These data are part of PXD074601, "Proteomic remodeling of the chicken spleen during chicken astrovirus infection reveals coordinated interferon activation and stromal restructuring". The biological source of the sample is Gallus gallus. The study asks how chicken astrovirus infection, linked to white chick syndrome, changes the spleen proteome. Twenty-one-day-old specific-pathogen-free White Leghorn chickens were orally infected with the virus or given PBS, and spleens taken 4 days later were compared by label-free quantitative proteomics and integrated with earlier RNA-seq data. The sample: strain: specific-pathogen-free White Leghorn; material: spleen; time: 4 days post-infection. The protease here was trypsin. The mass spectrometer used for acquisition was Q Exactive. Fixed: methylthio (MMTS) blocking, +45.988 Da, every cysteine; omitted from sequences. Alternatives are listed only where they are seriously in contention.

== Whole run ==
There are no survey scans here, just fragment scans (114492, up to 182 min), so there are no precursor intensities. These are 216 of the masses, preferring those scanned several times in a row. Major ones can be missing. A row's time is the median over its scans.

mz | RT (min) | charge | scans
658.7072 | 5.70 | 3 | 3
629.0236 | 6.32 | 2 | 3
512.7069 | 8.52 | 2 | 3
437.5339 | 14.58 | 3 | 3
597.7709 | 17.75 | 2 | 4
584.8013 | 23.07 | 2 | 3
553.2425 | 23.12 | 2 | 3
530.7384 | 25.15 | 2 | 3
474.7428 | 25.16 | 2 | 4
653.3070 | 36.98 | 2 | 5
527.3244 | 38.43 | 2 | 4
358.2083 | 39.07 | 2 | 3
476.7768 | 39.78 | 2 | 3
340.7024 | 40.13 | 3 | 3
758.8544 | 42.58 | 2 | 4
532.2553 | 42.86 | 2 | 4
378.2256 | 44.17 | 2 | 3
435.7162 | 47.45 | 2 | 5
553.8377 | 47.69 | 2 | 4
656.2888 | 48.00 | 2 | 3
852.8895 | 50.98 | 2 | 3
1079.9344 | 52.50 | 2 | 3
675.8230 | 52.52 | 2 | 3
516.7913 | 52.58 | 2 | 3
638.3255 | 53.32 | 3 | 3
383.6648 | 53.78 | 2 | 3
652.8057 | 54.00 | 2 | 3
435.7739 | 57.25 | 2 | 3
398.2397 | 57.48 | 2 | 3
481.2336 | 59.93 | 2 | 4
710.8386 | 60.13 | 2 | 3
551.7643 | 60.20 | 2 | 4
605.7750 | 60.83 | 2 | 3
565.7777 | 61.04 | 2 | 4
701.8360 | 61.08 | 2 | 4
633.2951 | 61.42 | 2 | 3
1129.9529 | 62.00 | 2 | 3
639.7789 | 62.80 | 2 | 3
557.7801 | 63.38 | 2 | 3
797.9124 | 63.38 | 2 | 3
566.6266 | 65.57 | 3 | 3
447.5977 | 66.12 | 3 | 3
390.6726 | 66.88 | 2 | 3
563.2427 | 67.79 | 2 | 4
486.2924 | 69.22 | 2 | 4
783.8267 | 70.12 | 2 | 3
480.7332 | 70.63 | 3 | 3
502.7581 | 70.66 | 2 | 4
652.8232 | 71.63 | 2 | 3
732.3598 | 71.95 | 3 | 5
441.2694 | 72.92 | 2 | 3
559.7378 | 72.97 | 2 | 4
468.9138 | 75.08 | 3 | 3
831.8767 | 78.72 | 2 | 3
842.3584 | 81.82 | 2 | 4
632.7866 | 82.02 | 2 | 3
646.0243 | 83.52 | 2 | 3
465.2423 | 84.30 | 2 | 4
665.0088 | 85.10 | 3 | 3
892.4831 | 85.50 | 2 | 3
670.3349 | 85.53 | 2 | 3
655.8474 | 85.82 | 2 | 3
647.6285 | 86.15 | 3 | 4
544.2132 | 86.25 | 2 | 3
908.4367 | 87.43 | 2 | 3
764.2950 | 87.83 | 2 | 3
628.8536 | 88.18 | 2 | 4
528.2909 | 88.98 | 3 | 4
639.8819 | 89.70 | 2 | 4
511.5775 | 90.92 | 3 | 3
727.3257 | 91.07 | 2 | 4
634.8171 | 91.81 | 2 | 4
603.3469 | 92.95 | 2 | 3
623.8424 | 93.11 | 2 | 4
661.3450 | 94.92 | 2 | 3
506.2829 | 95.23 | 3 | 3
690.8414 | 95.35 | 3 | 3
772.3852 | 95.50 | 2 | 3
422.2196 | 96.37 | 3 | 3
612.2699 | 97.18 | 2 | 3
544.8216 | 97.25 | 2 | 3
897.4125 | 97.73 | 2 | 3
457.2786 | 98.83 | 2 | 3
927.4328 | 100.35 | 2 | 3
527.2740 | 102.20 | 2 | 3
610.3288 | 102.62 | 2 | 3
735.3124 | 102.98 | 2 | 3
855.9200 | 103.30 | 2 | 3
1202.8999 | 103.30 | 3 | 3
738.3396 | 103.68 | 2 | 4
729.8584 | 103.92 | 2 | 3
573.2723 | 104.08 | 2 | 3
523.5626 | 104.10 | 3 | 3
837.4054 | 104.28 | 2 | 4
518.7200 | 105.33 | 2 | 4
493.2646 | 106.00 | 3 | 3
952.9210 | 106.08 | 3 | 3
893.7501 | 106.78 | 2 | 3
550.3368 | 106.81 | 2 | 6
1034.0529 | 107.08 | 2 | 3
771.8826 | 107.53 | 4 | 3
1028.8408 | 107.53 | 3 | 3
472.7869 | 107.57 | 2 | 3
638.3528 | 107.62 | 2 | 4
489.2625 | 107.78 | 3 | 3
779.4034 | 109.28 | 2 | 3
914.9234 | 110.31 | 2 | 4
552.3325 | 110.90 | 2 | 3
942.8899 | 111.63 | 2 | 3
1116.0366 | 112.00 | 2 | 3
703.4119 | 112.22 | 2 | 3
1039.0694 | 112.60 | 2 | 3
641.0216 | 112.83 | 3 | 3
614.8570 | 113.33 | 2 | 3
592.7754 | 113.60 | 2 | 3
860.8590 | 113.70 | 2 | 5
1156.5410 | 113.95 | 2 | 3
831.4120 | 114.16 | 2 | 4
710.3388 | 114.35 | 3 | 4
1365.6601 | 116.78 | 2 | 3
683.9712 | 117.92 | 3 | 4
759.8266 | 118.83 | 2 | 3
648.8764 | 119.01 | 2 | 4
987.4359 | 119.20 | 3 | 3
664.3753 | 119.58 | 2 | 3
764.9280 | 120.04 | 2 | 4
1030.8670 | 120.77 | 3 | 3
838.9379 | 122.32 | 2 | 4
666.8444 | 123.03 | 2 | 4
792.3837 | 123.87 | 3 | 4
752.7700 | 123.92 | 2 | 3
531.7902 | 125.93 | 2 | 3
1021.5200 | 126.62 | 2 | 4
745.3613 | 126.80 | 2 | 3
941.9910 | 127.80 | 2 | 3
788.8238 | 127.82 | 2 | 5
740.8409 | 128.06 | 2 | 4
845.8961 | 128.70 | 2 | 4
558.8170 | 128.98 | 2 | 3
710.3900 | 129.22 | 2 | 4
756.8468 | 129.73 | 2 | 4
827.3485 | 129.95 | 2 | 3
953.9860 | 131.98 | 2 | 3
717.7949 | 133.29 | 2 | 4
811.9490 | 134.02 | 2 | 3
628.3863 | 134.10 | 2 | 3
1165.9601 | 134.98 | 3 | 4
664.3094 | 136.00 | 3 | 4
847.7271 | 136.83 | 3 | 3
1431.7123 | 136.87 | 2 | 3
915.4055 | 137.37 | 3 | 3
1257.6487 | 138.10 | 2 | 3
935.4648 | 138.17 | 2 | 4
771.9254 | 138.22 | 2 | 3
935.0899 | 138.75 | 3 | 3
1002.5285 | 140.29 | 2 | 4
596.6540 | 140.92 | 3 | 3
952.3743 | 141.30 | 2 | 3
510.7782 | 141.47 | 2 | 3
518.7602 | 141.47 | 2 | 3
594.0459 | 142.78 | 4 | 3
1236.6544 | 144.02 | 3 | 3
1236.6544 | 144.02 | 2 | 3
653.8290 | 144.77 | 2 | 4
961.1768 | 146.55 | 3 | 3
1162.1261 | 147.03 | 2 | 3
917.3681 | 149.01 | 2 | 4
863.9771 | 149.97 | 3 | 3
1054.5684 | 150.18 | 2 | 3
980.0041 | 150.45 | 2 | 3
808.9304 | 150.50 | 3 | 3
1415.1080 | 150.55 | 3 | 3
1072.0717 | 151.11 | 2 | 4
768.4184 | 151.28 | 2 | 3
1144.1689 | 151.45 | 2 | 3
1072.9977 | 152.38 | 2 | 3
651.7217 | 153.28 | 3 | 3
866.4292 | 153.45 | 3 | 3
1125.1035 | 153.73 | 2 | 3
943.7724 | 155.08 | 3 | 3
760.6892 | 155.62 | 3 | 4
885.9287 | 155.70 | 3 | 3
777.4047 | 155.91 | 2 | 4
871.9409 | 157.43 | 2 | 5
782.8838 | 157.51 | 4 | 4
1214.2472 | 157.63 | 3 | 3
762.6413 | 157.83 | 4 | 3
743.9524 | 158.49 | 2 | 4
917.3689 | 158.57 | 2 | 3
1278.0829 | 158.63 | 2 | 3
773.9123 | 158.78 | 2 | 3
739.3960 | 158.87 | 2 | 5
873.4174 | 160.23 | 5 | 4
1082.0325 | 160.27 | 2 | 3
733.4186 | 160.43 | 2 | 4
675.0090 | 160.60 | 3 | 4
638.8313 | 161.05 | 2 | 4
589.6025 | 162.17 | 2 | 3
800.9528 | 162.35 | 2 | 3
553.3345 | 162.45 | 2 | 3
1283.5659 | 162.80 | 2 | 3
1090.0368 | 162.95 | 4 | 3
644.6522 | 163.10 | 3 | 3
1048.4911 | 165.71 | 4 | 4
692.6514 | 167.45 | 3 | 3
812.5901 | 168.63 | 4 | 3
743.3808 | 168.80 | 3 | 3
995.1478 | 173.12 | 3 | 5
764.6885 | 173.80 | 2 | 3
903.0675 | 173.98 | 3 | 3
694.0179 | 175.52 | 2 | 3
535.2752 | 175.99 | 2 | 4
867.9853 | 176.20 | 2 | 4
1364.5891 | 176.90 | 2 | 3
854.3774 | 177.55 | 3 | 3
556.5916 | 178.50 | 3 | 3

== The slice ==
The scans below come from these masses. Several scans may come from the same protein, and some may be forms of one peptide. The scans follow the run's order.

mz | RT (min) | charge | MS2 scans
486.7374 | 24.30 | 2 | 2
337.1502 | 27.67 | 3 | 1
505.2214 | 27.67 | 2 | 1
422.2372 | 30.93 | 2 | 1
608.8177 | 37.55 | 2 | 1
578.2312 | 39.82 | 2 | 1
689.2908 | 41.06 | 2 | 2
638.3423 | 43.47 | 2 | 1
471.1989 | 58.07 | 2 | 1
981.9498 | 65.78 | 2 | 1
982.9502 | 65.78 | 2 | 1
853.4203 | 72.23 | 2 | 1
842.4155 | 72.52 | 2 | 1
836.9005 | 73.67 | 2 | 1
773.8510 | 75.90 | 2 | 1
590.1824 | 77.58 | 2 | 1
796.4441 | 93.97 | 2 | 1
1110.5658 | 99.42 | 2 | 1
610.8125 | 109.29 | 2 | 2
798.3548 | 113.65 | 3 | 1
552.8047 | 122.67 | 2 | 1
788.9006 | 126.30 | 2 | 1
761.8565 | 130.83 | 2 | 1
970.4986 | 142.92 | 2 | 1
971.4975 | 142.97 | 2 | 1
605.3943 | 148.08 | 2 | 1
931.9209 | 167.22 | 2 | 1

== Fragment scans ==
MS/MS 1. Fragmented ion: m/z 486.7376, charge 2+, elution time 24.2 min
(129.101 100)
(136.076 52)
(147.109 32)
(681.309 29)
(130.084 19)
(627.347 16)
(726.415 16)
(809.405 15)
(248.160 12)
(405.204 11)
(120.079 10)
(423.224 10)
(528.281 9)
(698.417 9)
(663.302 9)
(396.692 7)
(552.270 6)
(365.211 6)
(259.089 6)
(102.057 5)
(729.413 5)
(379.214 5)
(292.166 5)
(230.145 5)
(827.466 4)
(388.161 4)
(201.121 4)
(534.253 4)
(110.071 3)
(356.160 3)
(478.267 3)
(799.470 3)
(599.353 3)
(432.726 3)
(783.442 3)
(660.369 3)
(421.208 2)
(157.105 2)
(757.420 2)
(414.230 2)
Leading candidate: YKEEFEK
Chance of being right: 0.75
Runners-up: something else (confidence 0.25)
Protein: LIM and SH3 domain protein 1 (LASP1, A0A8V1A7V7), if the peptide is right
Peak labels:
mz,ion
120.079,F immonium
129.101,y1-H2O
136.076,Y immonium
292.166,b2
396.692,y6-NH3++
405.204,y6++
421.208,b3
423.224,y3
534.253,y4-H2O
552.270,y4
663.302,y5-H2O
681.309,y5
809.405,y6

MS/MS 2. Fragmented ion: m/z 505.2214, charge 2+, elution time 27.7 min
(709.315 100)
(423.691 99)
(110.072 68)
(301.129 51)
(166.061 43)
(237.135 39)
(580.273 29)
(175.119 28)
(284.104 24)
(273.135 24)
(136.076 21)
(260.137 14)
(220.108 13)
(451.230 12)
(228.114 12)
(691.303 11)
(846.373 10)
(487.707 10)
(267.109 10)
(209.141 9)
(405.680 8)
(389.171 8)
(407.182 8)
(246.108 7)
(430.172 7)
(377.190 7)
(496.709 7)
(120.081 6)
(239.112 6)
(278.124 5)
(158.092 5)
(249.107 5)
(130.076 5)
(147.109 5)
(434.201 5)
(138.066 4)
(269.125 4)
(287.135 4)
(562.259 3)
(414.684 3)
Leading candidate: YHEEFER
Chance of being right: 0.99
Protein: LIM and SH3 domain protein 1 (LASP1, A0A8V1A7V7)
Peak labels:
mz,ion
110.072,H immonium
120.081,F immonium
136.076,Y immonium
158.092,y1-NH3
175.119,y1
239.112,int(HE-CO)
267.109,int(HE)
273.135,a2
287.135,y2-NH3
301.129,b2
414.684,y6-H2O++
423.691,y6++
430.172,b3
434.201,y3-NH3
451.230,y3
496.709,p-NH3++
562.259,y4-H2O
580.273,y4
691.303,y5-H2O
709.315,y5
846.373,y6

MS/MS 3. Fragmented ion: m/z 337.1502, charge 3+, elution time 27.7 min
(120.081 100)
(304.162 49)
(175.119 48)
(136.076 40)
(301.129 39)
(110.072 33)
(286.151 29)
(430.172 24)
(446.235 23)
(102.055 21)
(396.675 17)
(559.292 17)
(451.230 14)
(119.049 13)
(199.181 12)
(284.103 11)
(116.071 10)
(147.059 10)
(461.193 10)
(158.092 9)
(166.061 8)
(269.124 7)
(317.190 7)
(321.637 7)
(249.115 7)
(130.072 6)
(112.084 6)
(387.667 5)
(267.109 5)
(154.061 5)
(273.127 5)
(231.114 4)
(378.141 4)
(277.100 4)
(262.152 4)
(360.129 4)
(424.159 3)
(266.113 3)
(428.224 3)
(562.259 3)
The same neutral mass as scan 2, at another charge and at about the same time. Recurring here: scan 2's b2, b3, y1 and y3.
Leading candidate: YHEEFER
Chance of being right: 0.99
Protein: LIM and SH3 domain protein 1 (LASP1, A0A8V1A7V7)
Peak labels:
mz,ion
102.055,E immonium
110.072,H immonium
120.081,F immonium
136.076,Y immonium
158.092,y1-NH3
175.119,y1
267.109,int(HE)
286.151,y2-H2O
301.129,b2
304.162,y2
430.172,b3
451.230,y3
562.259,y4-H2O

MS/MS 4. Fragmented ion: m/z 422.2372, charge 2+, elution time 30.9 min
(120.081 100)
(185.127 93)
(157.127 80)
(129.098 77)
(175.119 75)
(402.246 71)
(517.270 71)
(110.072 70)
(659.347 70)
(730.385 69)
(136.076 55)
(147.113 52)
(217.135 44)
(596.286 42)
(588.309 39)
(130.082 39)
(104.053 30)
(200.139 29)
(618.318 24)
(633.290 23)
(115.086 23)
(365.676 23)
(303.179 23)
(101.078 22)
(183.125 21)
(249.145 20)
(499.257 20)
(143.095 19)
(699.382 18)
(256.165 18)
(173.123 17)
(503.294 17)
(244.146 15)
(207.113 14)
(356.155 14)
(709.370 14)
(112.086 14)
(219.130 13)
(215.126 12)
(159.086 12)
Leading candidate: IAQEVQR
Chance of being right: 0.85
Runners-up: something else (confidence 0.15)
Protein: Negative elongation factor complex member C/D (NELFCD, Q5ZIQ8)
Peak labels:
mz,ion
112.086,R-NH3 immonium
175.119,y1
185.127,b2
303.179,y2
402.246,y3
659.347,y5
730.385,y6

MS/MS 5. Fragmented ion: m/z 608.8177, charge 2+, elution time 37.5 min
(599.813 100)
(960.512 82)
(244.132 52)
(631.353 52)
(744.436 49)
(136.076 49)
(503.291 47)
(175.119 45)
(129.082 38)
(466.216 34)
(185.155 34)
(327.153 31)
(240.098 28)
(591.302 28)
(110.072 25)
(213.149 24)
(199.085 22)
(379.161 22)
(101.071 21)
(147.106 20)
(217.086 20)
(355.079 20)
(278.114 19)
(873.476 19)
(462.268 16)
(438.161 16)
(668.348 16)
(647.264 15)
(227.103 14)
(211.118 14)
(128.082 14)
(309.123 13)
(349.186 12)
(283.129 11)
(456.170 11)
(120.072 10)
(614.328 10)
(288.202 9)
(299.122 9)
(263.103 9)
Leading candidate: QQSELQSQIR
Chance of being right: 0.99
Protein: LIM and SH3 domain protein 1 (LASP1, A0A8V1A7V7)
Peak labels:
mz,ion
101.071,a1
175.119,y1
240.098,b2-NH3
288.202,y2
456.170,b4-NH3
503.291,y4
599.813,p-H2O++
614.328,y5-NH3
631.353,y5
744.436,y6
873.476,y7
960.512,y8

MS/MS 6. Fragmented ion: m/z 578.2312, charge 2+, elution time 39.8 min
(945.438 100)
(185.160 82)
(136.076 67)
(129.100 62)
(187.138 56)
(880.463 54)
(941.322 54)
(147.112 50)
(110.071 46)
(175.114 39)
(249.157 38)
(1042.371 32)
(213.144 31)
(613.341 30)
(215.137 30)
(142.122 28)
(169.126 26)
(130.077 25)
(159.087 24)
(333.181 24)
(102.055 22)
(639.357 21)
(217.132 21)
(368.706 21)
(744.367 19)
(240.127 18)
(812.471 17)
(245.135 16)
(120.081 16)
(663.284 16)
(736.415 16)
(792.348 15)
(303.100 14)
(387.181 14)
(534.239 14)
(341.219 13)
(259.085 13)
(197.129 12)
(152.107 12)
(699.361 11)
Leading candidate: LTCEEEEEK
Chance of being right: 0.99
Protein: BRM protein (brm, Q90755)
Peak labels:
mz,ion
102.055,E immonium
147.112,y1
197.129,b2-H2O
215.137,b2
387.181,y3-H2O
534.239,y4
663.284,y5
941.322,y7
1042.371,y8

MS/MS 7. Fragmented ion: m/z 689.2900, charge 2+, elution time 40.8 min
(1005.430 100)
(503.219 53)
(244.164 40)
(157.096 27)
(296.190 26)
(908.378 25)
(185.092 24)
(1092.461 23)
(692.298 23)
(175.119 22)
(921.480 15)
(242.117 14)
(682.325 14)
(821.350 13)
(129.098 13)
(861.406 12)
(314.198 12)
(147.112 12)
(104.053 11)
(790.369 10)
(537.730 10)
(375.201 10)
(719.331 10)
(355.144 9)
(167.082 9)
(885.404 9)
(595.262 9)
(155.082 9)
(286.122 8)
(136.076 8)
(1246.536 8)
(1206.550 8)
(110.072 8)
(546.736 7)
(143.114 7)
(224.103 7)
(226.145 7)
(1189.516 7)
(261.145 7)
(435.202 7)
Leading candidate: MGPSPSEGAEMER
Chance of being right: 0.99
Protein: LIM and SH3 domain protein 1 (LASP1, A0A8V1A7V7)
Peak labels:
mz,ion
104.053,M immonium
155.082,int(GP)
157.096,int(PS-CO)
167.082,int(PS-H2O)
175.119,y1
185.092,int(PS)
286.122,b3
355.144,b4-H2O
435.202,y3
503.219,y9++
537.730,y10-H2O++
546.736,y10++
595.262,y11++
692.298,y6
821.350,y7
908.378,y8
1005.430,y9
1092.461,y10
1189.516,y11
1246.536,y12

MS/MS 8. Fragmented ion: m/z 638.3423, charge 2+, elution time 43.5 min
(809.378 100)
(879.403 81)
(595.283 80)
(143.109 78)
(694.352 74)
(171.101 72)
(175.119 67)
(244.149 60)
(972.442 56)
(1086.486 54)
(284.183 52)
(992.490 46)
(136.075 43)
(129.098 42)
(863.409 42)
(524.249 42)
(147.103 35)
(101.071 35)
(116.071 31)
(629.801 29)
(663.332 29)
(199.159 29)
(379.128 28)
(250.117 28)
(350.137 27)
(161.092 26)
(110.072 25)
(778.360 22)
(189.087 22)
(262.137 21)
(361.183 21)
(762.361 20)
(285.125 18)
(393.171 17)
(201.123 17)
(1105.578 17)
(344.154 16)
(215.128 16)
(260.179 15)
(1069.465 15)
Leading candidate: GILLTDGSEKDK
Chance of being right: 0.90
Protein: BRM protein (brm, Q90755)
Peak labels:
mz,ion
262.137,y2
663.332,y6
778.360,y7
879.403,y8
992.490,y9
1105.578,y10
Looks chimeric with: STNYDVAYGER (2+), giving y1 175.119, b2 189.087, y3 361.183, y4 524.249, y5 595.283, y6 694.352, y7 809.378, y8 972.442, y9 1086.486

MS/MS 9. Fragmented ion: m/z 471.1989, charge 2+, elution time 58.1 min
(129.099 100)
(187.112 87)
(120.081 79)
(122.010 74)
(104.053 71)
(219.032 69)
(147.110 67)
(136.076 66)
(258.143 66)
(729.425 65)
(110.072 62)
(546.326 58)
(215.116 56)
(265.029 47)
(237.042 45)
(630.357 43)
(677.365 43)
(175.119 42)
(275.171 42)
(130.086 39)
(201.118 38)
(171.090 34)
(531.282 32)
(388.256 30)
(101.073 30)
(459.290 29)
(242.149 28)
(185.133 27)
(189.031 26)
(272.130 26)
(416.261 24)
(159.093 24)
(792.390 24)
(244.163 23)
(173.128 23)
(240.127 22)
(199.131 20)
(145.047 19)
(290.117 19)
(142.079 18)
Leading candidate: CDMSALQK
Chance of being right: 0.99
Protein: BRM protein (brm, Q90755)
Peak labels:
mz,ion
104.053,M immonium
122.010,a1
130.086,y1-NH3
147.110,y1
258.143,y2-NH3
265.029,b2
275.171,y2
290.117,int(MSA)
388.256,y3
459.290,y4
546.326,y5
677.365,y6
792.390,y7

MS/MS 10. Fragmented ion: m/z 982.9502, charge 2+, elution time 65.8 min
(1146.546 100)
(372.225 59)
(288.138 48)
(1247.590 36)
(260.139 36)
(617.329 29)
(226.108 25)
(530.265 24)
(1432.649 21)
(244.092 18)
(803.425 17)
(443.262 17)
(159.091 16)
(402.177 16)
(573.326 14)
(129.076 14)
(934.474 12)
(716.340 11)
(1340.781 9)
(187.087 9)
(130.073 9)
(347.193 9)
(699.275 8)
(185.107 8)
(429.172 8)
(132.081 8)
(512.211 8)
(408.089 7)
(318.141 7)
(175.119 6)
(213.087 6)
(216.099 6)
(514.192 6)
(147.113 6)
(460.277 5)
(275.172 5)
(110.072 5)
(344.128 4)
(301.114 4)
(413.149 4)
Leading candidate: TWNEGQTPDMSVSSAPQK at M+2
Chance of being right: 0.99
Protein: BRM protein (brm, Q90755)
Peak labels:
mz,ion
147.113,y1
159.091,W immonium
213.087,int(PD)
216.099,int(NE-CO)
244.092,int(NE)
260.139,a2
275.172,y2
288.138,b2
301.114,int(NEG)
344.128,int(PDM)
372.225,y3
402.177,b3
429.172,int(NEGQ)
443.262,y4
514.192,b4-NH3
617.329,y6
699.275,b6-NH3
803.425,y8
934.474,y9
1146.546,y11
1247.590,y12
1432.649,y14

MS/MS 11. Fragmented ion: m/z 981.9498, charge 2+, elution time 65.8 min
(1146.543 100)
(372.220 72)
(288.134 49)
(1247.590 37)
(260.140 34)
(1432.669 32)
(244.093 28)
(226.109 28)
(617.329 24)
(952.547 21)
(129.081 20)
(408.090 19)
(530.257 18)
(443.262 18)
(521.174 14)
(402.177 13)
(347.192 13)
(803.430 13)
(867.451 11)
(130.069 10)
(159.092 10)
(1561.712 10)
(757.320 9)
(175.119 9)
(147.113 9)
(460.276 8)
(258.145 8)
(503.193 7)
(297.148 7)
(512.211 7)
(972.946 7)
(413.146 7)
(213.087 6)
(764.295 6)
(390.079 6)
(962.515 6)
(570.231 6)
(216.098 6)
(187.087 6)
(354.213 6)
Leading candidate: TWNEGQTPDMSVSSAPQK
Chance of being right: 0.99
Protein: BRM protein (brm, Q90755)
Peak labels:
mz,ion
147.113,y1
159.092,W immonium
213.087,int(PD)
216.098,int(NE-CO)
244.093,int(NE)
258.145,y2-NH3
260.140,a2
288.134,b2
354.213,y3-H2O
372.220,y3
402.177,b3
443.262,y4
570.231,b5-H2O
617.329,y6
803.430,y8
972.946,p-H2O++
1146.543,y11
1247.590,y12
1432.669,y14
1561.712,y15

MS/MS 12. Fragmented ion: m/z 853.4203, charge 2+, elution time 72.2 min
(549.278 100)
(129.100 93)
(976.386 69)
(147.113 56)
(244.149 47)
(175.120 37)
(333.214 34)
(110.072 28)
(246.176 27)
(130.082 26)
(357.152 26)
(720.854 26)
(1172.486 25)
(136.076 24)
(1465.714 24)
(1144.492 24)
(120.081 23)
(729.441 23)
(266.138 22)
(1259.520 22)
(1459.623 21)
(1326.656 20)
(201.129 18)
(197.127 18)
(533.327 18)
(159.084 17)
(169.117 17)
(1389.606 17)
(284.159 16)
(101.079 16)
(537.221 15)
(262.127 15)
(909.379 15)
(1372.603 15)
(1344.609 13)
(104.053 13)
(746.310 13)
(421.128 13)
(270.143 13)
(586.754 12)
Leading candidate: CDRVPETEPVSLSVK at M+1
Chance of being right: 0.99
Protein: Zinc finger C3HC-type containing 1 (ZC3HC1, A0A8V0XQU1)
Peak labels:
mz,ion
147.113,y1
246.176,y2
284.159,int(PVS)
333.214,y3
421.128,b3
533.327,y5
537.221,b9++
586.754,b10++
729.441,y7
746.310,b6
976.386,b8
1172.486,b10
1259.520,b11
1372.603,b12
1459.623,b13

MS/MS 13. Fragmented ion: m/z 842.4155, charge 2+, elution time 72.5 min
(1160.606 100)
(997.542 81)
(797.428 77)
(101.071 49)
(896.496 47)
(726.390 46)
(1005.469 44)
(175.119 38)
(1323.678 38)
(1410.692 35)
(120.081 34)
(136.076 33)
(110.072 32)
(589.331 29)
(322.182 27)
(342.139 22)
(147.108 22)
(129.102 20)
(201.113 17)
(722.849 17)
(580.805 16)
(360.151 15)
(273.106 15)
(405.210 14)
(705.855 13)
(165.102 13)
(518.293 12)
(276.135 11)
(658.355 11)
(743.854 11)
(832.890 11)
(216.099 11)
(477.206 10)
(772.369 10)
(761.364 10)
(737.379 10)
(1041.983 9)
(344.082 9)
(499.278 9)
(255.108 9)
Leading candidate: GSQSYYTVAHAITER at M+1
Chance of being right: 0.99
Protein: BRM protein (brm, Q90755)
Peak labels:
mz,ion
101.071,Q immonium
110.072,H immonium
136.076,Y immonium
175.119,y1
216.099,int(SQ)
255.108,b3-H2O
342.139,b4-H2O
360.151,b4
405.210,y3
499.278,y9++
518.293,y4
580.805,y10++
589.331,y5
705.855,y12++
726.390,y6
761.364,y13-NH3++
797.428,y7
896.496,y8
997.542,y9
1160.606,y10
1323.678,y11
1410.692,y12

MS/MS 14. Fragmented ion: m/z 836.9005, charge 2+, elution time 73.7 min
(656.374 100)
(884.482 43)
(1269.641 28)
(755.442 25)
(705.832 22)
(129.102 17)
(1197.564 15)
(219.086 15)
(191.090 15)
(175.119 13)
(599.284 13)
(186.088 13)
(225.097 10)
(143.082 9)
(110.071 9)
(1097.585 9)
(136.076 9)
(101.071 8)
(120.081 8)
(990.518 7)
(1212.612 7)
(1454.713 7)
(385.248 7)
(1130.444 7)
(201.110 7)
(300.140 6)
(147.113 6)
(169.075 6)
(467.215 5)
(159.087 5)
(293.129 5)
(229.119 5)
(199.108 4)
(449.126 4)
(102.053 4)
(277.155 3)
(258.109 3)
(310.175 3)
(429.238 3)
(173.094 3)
Leading candidate: SMGQGDNVEVPSSPLR
Chance of being right: 0.99
Protein: Zinc finger C3HC-type containing 1 (ZC3HC1, A0A8V0XQU1)
Peak labels:
mz,ion
101.071,Q immonium
175.119,y1
186.088,int(GQ)
229.119,int(VE)
385.248,y3
656.374,y6
755.442,y7
884.482,y8
1097.585,y10
1212.612,y11
1269.641,y12
1454.713,y14

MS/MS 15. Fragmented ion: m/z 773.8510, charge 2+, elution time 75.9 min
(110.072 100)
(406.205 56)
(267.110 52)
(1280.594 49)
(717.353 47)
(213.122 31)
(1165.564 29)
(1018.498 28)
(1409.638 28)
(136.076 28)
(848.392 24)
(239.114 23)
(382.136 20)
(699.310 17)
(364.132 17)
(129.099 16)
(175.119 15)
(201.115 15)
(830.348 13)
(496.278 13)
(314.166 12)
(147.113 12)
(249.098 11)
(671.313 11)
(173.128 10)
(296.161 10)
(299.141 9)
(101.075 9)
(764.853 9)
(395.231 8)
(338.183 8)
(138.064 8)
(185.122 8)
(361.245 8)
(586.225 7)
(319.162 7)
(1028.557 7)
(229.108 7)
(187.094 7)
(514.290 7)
Leading candidate: HEDFGLMPVDGSSR
Chance of being right: 0.99
Protein: Flavin-containing monooxygenase (FMO3, A0A8V0YM84)
Peak labels:
mz,ion
110.072,H immonium
175.119,y1
239.114,a2
249.098,b2-H2O
267.110,b2
382.136,b3
406.205,y4
586.225,b5
671.313,a6
699.310,b6
717.353,y7
764.853,p-H2O++
830.348,b7
848.392,y8
1018.498,y10
1165.564,y11
1280.594,y12
1409.638,y13

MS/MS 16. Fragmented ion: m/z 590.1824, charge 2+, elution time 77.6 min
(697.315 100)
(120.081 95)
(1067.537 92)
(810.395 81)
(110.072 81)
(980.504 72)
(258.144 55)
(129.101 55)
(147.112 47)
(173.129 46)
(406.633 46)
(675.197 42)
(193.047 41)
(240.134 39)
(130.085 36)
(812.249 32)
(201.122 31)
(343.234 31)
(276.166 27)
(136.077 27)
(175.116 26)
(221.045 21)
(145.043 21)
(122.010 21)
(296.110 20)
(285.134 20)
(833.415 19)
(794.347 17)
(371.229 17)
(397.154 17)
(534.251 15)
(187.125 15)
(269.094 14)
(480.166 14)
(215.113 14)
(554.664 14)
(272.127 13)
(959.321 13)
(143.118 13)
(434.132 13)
Leading candidate: ACFHCETCK
Chance of being right: 0.99
Protein: LIM and SH3 domain protein 1 (LASP1, A0A8V1A7V7)
Peak labels:
mz,ion
110.072,H immonium
120.081,F immonium
129.101,y1-H2O
130.085,y1-NH3
147.112,y1
193.047,a2
221.045,b2
296.110,y2
397.154,y3
406.633,y6++
434.132,int(CFH)
480.166,y7++
554.664,y8++
675.197,y5
812.249,y6
959.321,y7
Looks chimeric with: ISGLIYEETR (2+), giving b2 201.122, b3 258.144, y2 276.166, b4 371.229, y4 534.251, y5 697.315, y6 810.395, y8 980.504, y9 1067.537

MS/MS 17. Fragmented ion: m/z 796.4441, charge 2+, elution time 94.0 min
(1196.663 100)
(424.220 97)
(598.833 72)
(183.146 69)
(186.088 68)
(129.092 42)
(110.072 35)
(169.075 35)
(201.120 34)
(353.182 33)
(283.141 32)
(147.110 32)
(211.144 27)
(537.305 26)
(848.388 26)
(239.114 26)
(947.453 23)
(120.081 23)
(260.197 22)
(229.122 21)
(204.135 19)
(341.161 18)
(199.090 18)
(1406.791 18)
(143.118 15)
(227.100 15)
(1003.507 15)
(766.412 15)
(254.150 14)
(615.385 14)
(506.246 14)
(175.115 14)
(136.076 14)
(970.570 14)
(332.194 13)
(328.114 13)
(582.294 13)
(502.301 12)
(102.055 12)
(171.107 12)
Leading candidate: GQPLPENLQLAVQGK
Chance of being right: 0.99
Protein: BRM protein (brm, Q90755)
Peak labels:
mz,ion
102.055,E immonium
186.088,b2
204.135,y2
283.141,b3
332.194,y3
502.301,y5
598.833,y11++
615.385,y6
970.570,y9
1196.663,y11
1406.791,y13

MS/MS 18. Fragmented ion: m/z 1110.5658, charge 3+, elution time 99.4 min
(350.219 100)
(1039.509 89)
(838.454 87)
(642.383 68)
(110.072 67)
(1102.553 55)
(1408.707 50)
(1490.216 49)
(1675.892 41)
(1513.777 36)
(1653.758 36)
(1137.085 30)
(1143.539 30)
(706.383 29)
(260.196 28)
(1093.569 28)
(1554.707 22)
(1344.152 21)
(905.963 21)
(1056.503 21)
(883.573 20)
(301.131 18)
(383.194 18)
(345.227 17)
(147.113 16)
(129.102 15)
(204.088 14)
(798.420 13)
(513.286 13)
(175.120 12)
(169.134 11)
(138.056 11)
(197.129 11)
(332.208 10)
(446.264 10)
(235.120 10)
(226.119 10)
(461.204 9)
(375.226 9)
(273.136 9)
Leading candidate: unknown

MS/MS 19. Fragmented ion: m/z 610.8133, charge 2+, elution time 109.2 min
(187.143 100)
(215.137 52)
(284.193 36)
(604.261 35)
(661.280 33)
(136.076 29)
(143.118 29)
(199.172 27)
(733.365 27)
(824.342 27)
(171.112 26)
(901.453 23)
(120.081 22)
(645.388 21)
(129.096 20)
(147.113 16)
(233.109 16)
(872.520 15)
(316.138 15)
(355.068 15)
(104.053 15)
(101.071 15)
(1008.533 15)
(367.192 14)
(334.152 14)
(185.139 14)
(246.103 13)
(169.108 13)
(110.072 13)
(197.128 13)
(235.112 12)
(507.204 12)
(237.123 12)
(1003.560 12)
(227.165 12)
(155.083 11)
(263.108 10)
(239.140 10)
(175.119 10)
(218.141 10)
Leading candidate: GILLYGPPGCGK
Chance of being right: 0.99
Protein: Vesicle-fusing ATPase (NSF, A0A8V0ZZU2)
Peak labels:
mz,ion
136.076,Y immonium
143.118,a2
147.113,y1
171.112,b2
507.204,y5
604.261,y6
661.280,y7
824.342,y8

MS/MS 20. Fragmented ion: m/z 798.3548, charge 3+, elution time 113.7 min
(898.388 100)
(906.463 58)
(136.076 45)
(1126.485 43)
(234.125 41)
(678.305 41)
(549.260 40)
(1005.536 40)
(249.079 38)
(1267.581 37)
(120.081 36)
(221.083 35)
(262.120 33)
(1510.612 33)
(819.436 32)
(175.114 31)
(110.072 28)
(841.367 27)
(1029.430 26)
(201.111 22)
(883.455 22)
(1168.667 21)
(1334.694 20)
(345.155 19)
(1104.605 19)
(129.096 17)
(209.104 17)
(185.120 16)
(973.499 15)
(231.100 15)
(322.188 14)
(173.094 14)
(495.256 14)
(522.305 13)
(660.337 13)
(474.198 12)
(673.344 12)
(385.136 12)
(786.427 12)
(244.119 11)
Leading candidate: VCISILHAPGDDPMGYESSAER
Chance of being right: 0.90
Protein: Ubiquitin-conjugating enzyme E2 G2 (UBE2G2, A0A8V1A5P4)
Peak labels:
mz,ion
110.072,H immonium
136.076,Y immonium
209.104,int(HA)
322.188,int(LHA)
385.136,int(PGDD)
549.260,y5
678.305,y6
841.367,y7
883.455,b8
898.388,y8
1029.430,y9
1126.485,y10
1267.581,b12
1510.612,y14
Looks chimeric with: NFTEVVSPNIFNSK (2+), giving b2 262.120, y4 495.256, y7 819.436, y8 906.463, y9 1005.536, y10 1104.605, y12 1334.694

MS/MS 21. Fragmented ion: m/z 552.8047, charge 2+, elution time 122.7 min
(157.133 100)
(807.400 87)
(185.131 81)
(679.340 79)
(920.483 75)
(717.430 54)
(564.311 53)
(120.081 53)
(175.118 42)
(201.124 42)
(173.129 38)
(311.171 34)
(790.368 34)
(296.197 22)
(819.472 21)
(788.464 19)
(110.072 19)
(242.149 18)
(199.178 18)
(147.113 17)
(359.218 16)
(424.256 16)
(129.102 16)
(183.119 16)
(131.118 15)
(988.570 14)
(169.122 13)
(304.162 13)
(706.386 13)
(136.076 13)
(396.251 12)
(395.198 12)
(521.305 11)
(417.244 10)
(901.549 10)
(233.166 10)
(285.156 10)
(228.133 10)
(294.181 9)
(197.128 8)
Leading candidate: ALLQDFLER
Chance of being right: 0.99
Protein: Zinc finger C3HC-type containing 1 (ZC3HC1, A0A8V0XQU1)
Peak labels:
mz,ion
120.081,F immonium
157.133,a2
175.118,y1
185.131,b2
242.149,int(LQ)
304.162,y2
395.198,y6-H2O++
417.244,y3
564.311,y4
679.340,y5
790.368,y6-NH3
807.400,y6
920.483,y7

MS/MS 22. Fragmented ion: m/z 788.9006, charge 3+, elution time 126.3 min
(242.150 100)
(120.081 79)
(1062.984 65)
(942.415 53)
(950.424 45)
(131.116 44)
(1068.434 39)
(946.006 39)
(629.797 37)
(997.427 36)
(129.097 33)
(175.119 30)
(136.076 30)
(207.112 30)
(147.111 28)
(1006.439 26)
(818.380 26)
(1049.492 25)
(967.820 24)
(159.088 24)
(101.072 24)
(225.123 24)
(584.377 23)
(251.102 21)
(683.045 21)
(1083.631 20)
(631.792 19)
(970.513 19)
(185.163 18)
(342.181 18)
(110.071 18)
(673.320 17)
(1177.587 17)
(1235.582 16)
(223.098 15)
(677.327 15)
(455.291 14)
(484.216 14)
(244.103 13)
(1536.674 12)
Leading candidate: no reliable match

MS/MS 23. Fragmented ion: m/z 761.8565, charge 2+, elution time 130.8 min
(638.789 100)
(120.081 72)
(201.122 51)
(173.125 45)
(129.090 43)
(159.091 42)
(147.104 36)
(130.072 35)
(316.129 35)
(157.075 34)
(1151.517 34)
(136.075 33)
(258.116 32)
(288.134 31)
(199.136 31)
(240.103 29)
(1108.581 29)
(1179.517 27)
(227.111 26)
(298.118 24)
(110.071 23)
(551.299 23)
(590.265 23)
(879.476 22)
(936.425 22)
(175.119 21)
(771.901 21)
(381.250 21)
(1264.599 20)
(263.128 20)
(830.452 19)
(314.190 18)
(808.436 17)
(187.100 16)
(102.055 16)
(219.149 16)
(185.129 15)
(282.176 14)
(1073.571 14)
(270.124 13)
Leading candidate: VFPPEIVEQMGCK
Chance of being right: 0.60
Runners-up: something else (confidence 0.40)
Protein: Vesicle-fusing ATPase (NSF, A0A8V0ZZU2), if the peptide is right
Peak labels:
mz,ion
102.055,E immonium
120.081,F immonium
219.149,a2
590.265,y10++
638.789,y11++
1179.517,y10

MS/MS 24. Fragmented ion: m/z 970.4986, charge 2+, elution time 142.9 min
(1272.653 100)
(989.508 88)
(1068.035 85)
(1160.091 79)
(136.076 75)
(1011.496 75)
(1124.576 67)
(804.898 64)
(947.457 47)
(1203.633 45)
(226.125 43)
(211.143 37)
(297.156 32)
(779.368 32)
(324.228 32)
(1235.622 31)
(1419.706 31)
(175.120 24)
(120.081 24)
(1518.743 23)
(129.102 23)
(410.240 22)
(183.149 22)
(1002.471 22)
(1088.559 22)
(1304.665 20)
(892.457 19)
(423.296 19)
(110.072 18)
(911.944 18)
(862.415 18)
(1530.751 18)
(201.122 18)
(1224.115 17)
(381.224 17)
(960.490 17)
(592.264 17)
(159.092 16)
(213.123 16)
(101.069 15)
Leading candidate: SIEDFIFVPLPDDAPHK
Chance of being right: 0.90
Protein: Arginyl-tRNA--protein transferase 1 (ATE1, A0A8V0XB35)
Peak labels:
mz,ion
110.072,H immonium
120.081,F immonium
129.102,y1-H2O
201.122,b2
381.224,y3
592.264,b5
779.368,y7
892.457,y8
989.508,y9
1088.559,y10
1235.622,y11

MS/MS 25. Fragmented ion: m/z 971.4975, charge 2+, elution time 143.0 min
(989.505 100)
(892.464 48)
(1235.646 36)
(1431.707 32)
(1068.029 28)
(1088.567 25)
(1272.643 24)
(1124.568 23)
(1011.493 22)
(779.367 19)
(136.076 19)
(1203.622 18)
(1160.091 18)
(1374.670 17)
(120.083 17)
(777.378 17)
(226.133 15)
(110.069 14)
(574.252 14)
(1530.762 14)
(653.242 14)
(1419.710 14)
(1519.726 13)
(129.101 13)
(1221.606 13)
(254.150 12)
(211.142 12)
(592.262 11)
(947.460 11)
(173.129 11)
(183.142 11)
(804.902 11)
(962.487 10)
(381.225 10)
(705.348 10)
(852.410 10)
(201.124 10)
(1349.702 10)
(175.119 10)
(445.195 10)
Leading candidate: SIEDFIFVPLPDDAPHK at M+2
Chance of being right: 0.99
Protein: Arginyl-tRNA--protein transferase 1 (ATE1, A0A8V0XB35)
Peak labels:
mz,ion
110.069,H immonium
120.083,F immonium
129.101,y1-H2O
173.129,a2
201.124,b2
381.225,y3
445.195,b4
574.252,b5-H2O
592.262,b5
705.348,b6
779.367,y7
852.410,b7
892.464,y8
989.505,y9
1088.567,y10
1235.646,y11

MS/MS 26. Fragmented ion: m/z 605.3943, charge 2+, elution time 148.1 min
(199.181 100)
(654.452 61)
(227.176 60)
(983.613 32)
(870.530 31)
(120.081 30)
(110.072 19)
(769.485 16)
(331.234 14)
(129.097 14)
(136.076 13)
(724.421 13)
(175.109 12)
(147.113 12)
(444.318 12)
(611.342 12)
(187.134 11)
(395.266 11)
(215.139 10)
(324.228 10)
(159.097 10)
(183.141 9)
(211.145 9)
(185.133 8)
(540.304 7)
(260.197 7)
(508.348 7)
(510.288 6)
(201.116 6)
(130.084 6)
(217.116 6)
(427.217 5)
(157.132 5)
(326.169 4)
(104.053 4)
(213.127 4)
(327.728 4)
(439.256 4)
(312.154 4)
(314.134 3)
Leading candidate: LLLTDPLLALK
Chance of being right: 0.99
Protein: Flavin-containing monooxygenase (FMO3, A0A8V0YM84)
Peak labels:
mz,ion
130.084,y1-NH3
147.113,y1
199.181,a2
211.145,int(PL)
215.139,int(LT)
227.176,b2
260.197,y2
314.134,int(TDP)
324.228,int(PLL)
326.169,int(DPL)
327.728,y6++
331.234,y3
395.266,int(PLLA)
427.217,int(LTDP)
439.256,int(DPLL)
444.318,y4
508.348,int(PLLAL)
654.452,y6
769.485,y7
870.530,y8
983.613,y9

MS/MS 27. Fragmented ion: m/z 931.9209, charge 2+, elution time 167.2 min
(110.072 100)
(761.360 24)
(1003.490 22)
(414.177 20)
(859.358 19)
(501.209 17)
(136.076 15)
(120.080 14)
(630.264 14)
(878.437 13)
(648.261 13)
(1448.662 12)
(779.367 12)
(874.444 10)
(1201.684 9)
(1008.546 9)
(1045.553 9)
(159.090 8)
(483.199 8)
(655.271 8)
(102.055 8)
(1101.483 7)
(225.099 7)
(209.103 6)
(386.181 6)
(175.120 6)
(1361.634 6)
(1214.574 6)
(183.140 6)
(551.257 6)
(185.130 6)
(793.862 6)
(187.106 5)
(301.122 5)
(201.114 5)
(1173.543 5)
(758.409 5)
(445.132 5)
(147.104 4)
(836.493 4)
Leading candidate: SEVDMKALQRYMCSR
Chance of being right: 0.60
Runners-up: something else (confidence 0.40)
Protein: Terminal nucleotidyltransferase 5B (FAM46B, A0A8V0YID1), if the peptide is right
Peak labels:
mz,ion
102.055,E immonium
136.076,Y immonium
175.120,y1
761.360,b7
874.444,b8
1173.543,y9

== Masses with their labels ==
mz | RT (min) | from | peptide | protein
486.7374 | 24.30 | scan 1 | YKEEFEK (uncertain) | LASP1, if the peptide is right
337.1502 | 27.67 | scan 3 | YHEEFER | LASP1
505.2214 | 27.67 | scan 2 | YHEEFER | LASP1
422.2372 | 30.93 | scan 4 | IAQEVQR | NELFCD
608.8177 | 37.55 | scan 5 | QQSELQSQIR | LASP1
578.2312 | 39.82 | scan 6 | LTCEEEEEK | brm
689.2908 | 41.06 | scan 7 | MGPSPSEGAEMER | LASP1
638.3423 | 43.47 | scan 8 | GILLTDGSEKDK | brm
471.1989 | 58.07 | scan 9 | CDMSALQK | brm
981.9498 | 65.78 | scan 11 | TWNEGQTPDMSVSSAPQK | brm
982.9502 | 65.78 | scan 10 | TWNEGQTPDMSVSSAPQK at M+2 | brm
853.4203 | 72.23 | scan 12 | CDRVPETEPVSLSVK at M+1 | ZC3HC1
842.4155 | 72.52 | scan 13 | GSQSYYTVAHAITER at M+1 | brm
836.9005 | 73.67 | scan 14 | SMGQGDNVEVPSSPLR | ZC3HC1
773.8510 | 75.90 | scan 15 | HEDFGLMPVDGSSR | FMO3
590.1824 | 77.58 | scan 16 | ACFHCETCK | LASP1
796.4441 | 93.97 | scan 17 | GQPLPENLQLAVQGK | brm
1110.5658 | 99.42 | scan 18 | unknown | -
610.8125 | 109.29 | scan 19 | GILLYGPPGCGK | NSF
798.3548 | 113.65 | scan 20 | VCISILHAPGDDPMGYESSAER | UBE2G2
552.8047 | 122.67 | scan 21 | ALLQDFLER | ZC3HC1
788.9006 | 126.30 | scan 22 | unknown | -
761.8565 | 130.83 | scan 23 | VFPPEIVEQMGCK (uncertain) | NSF, if the peptide is right
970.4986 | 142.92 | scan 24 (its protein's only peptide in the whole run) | SIEDFIFVPLPDDAPHK | ATE1 (rests on one peptide)
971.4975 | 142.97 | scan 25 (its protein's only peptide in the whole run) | SIEDFIFVPLPDDAPHK at M+2 | ATE1 (rests on one peptide)
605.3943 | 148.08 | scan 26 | LLLTDPLLALK | FMO3
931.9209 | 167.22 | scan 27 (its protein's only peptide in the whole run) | SEVDMKALQRYMCSR (uncertain) | FAM46B, if the peptide is right (rests on one peptide)

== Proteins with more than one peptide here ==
- Scans 2, 3, 5, 7 and 16: 4 peptides of LIM and SH3 domain protein 1 (LASP1, A0A8V1A7V7). These scans cover residues 28-36, 76-85, 122-128 and 131-143 of its 453 residues. Scan 1 may belong here too.
- Scans 6, 8, 9, 10, 11, 13 and 17: 6 peptides of BRM protein (brm, Q90755). These scans cover residues 193-207, 257-274, 693-707, 964-971, 981-992 and 1290-1298 of its 1568 residues.
- Scans 12, 14 and 21: 3 peptides of Zinc finger C3HC-type containing 1 (ZC3HC1, A0A8V0XQU1). These scans cover residues 169-177, 368-383 and 453-467 of its 484 residues.
- Scans 15 and 26: 2 peptides of Flavin-containing monooxygenase (FMO3, A0A8V0YM84). These scans cover residues 387-400 and 572-582 of its 652 residues.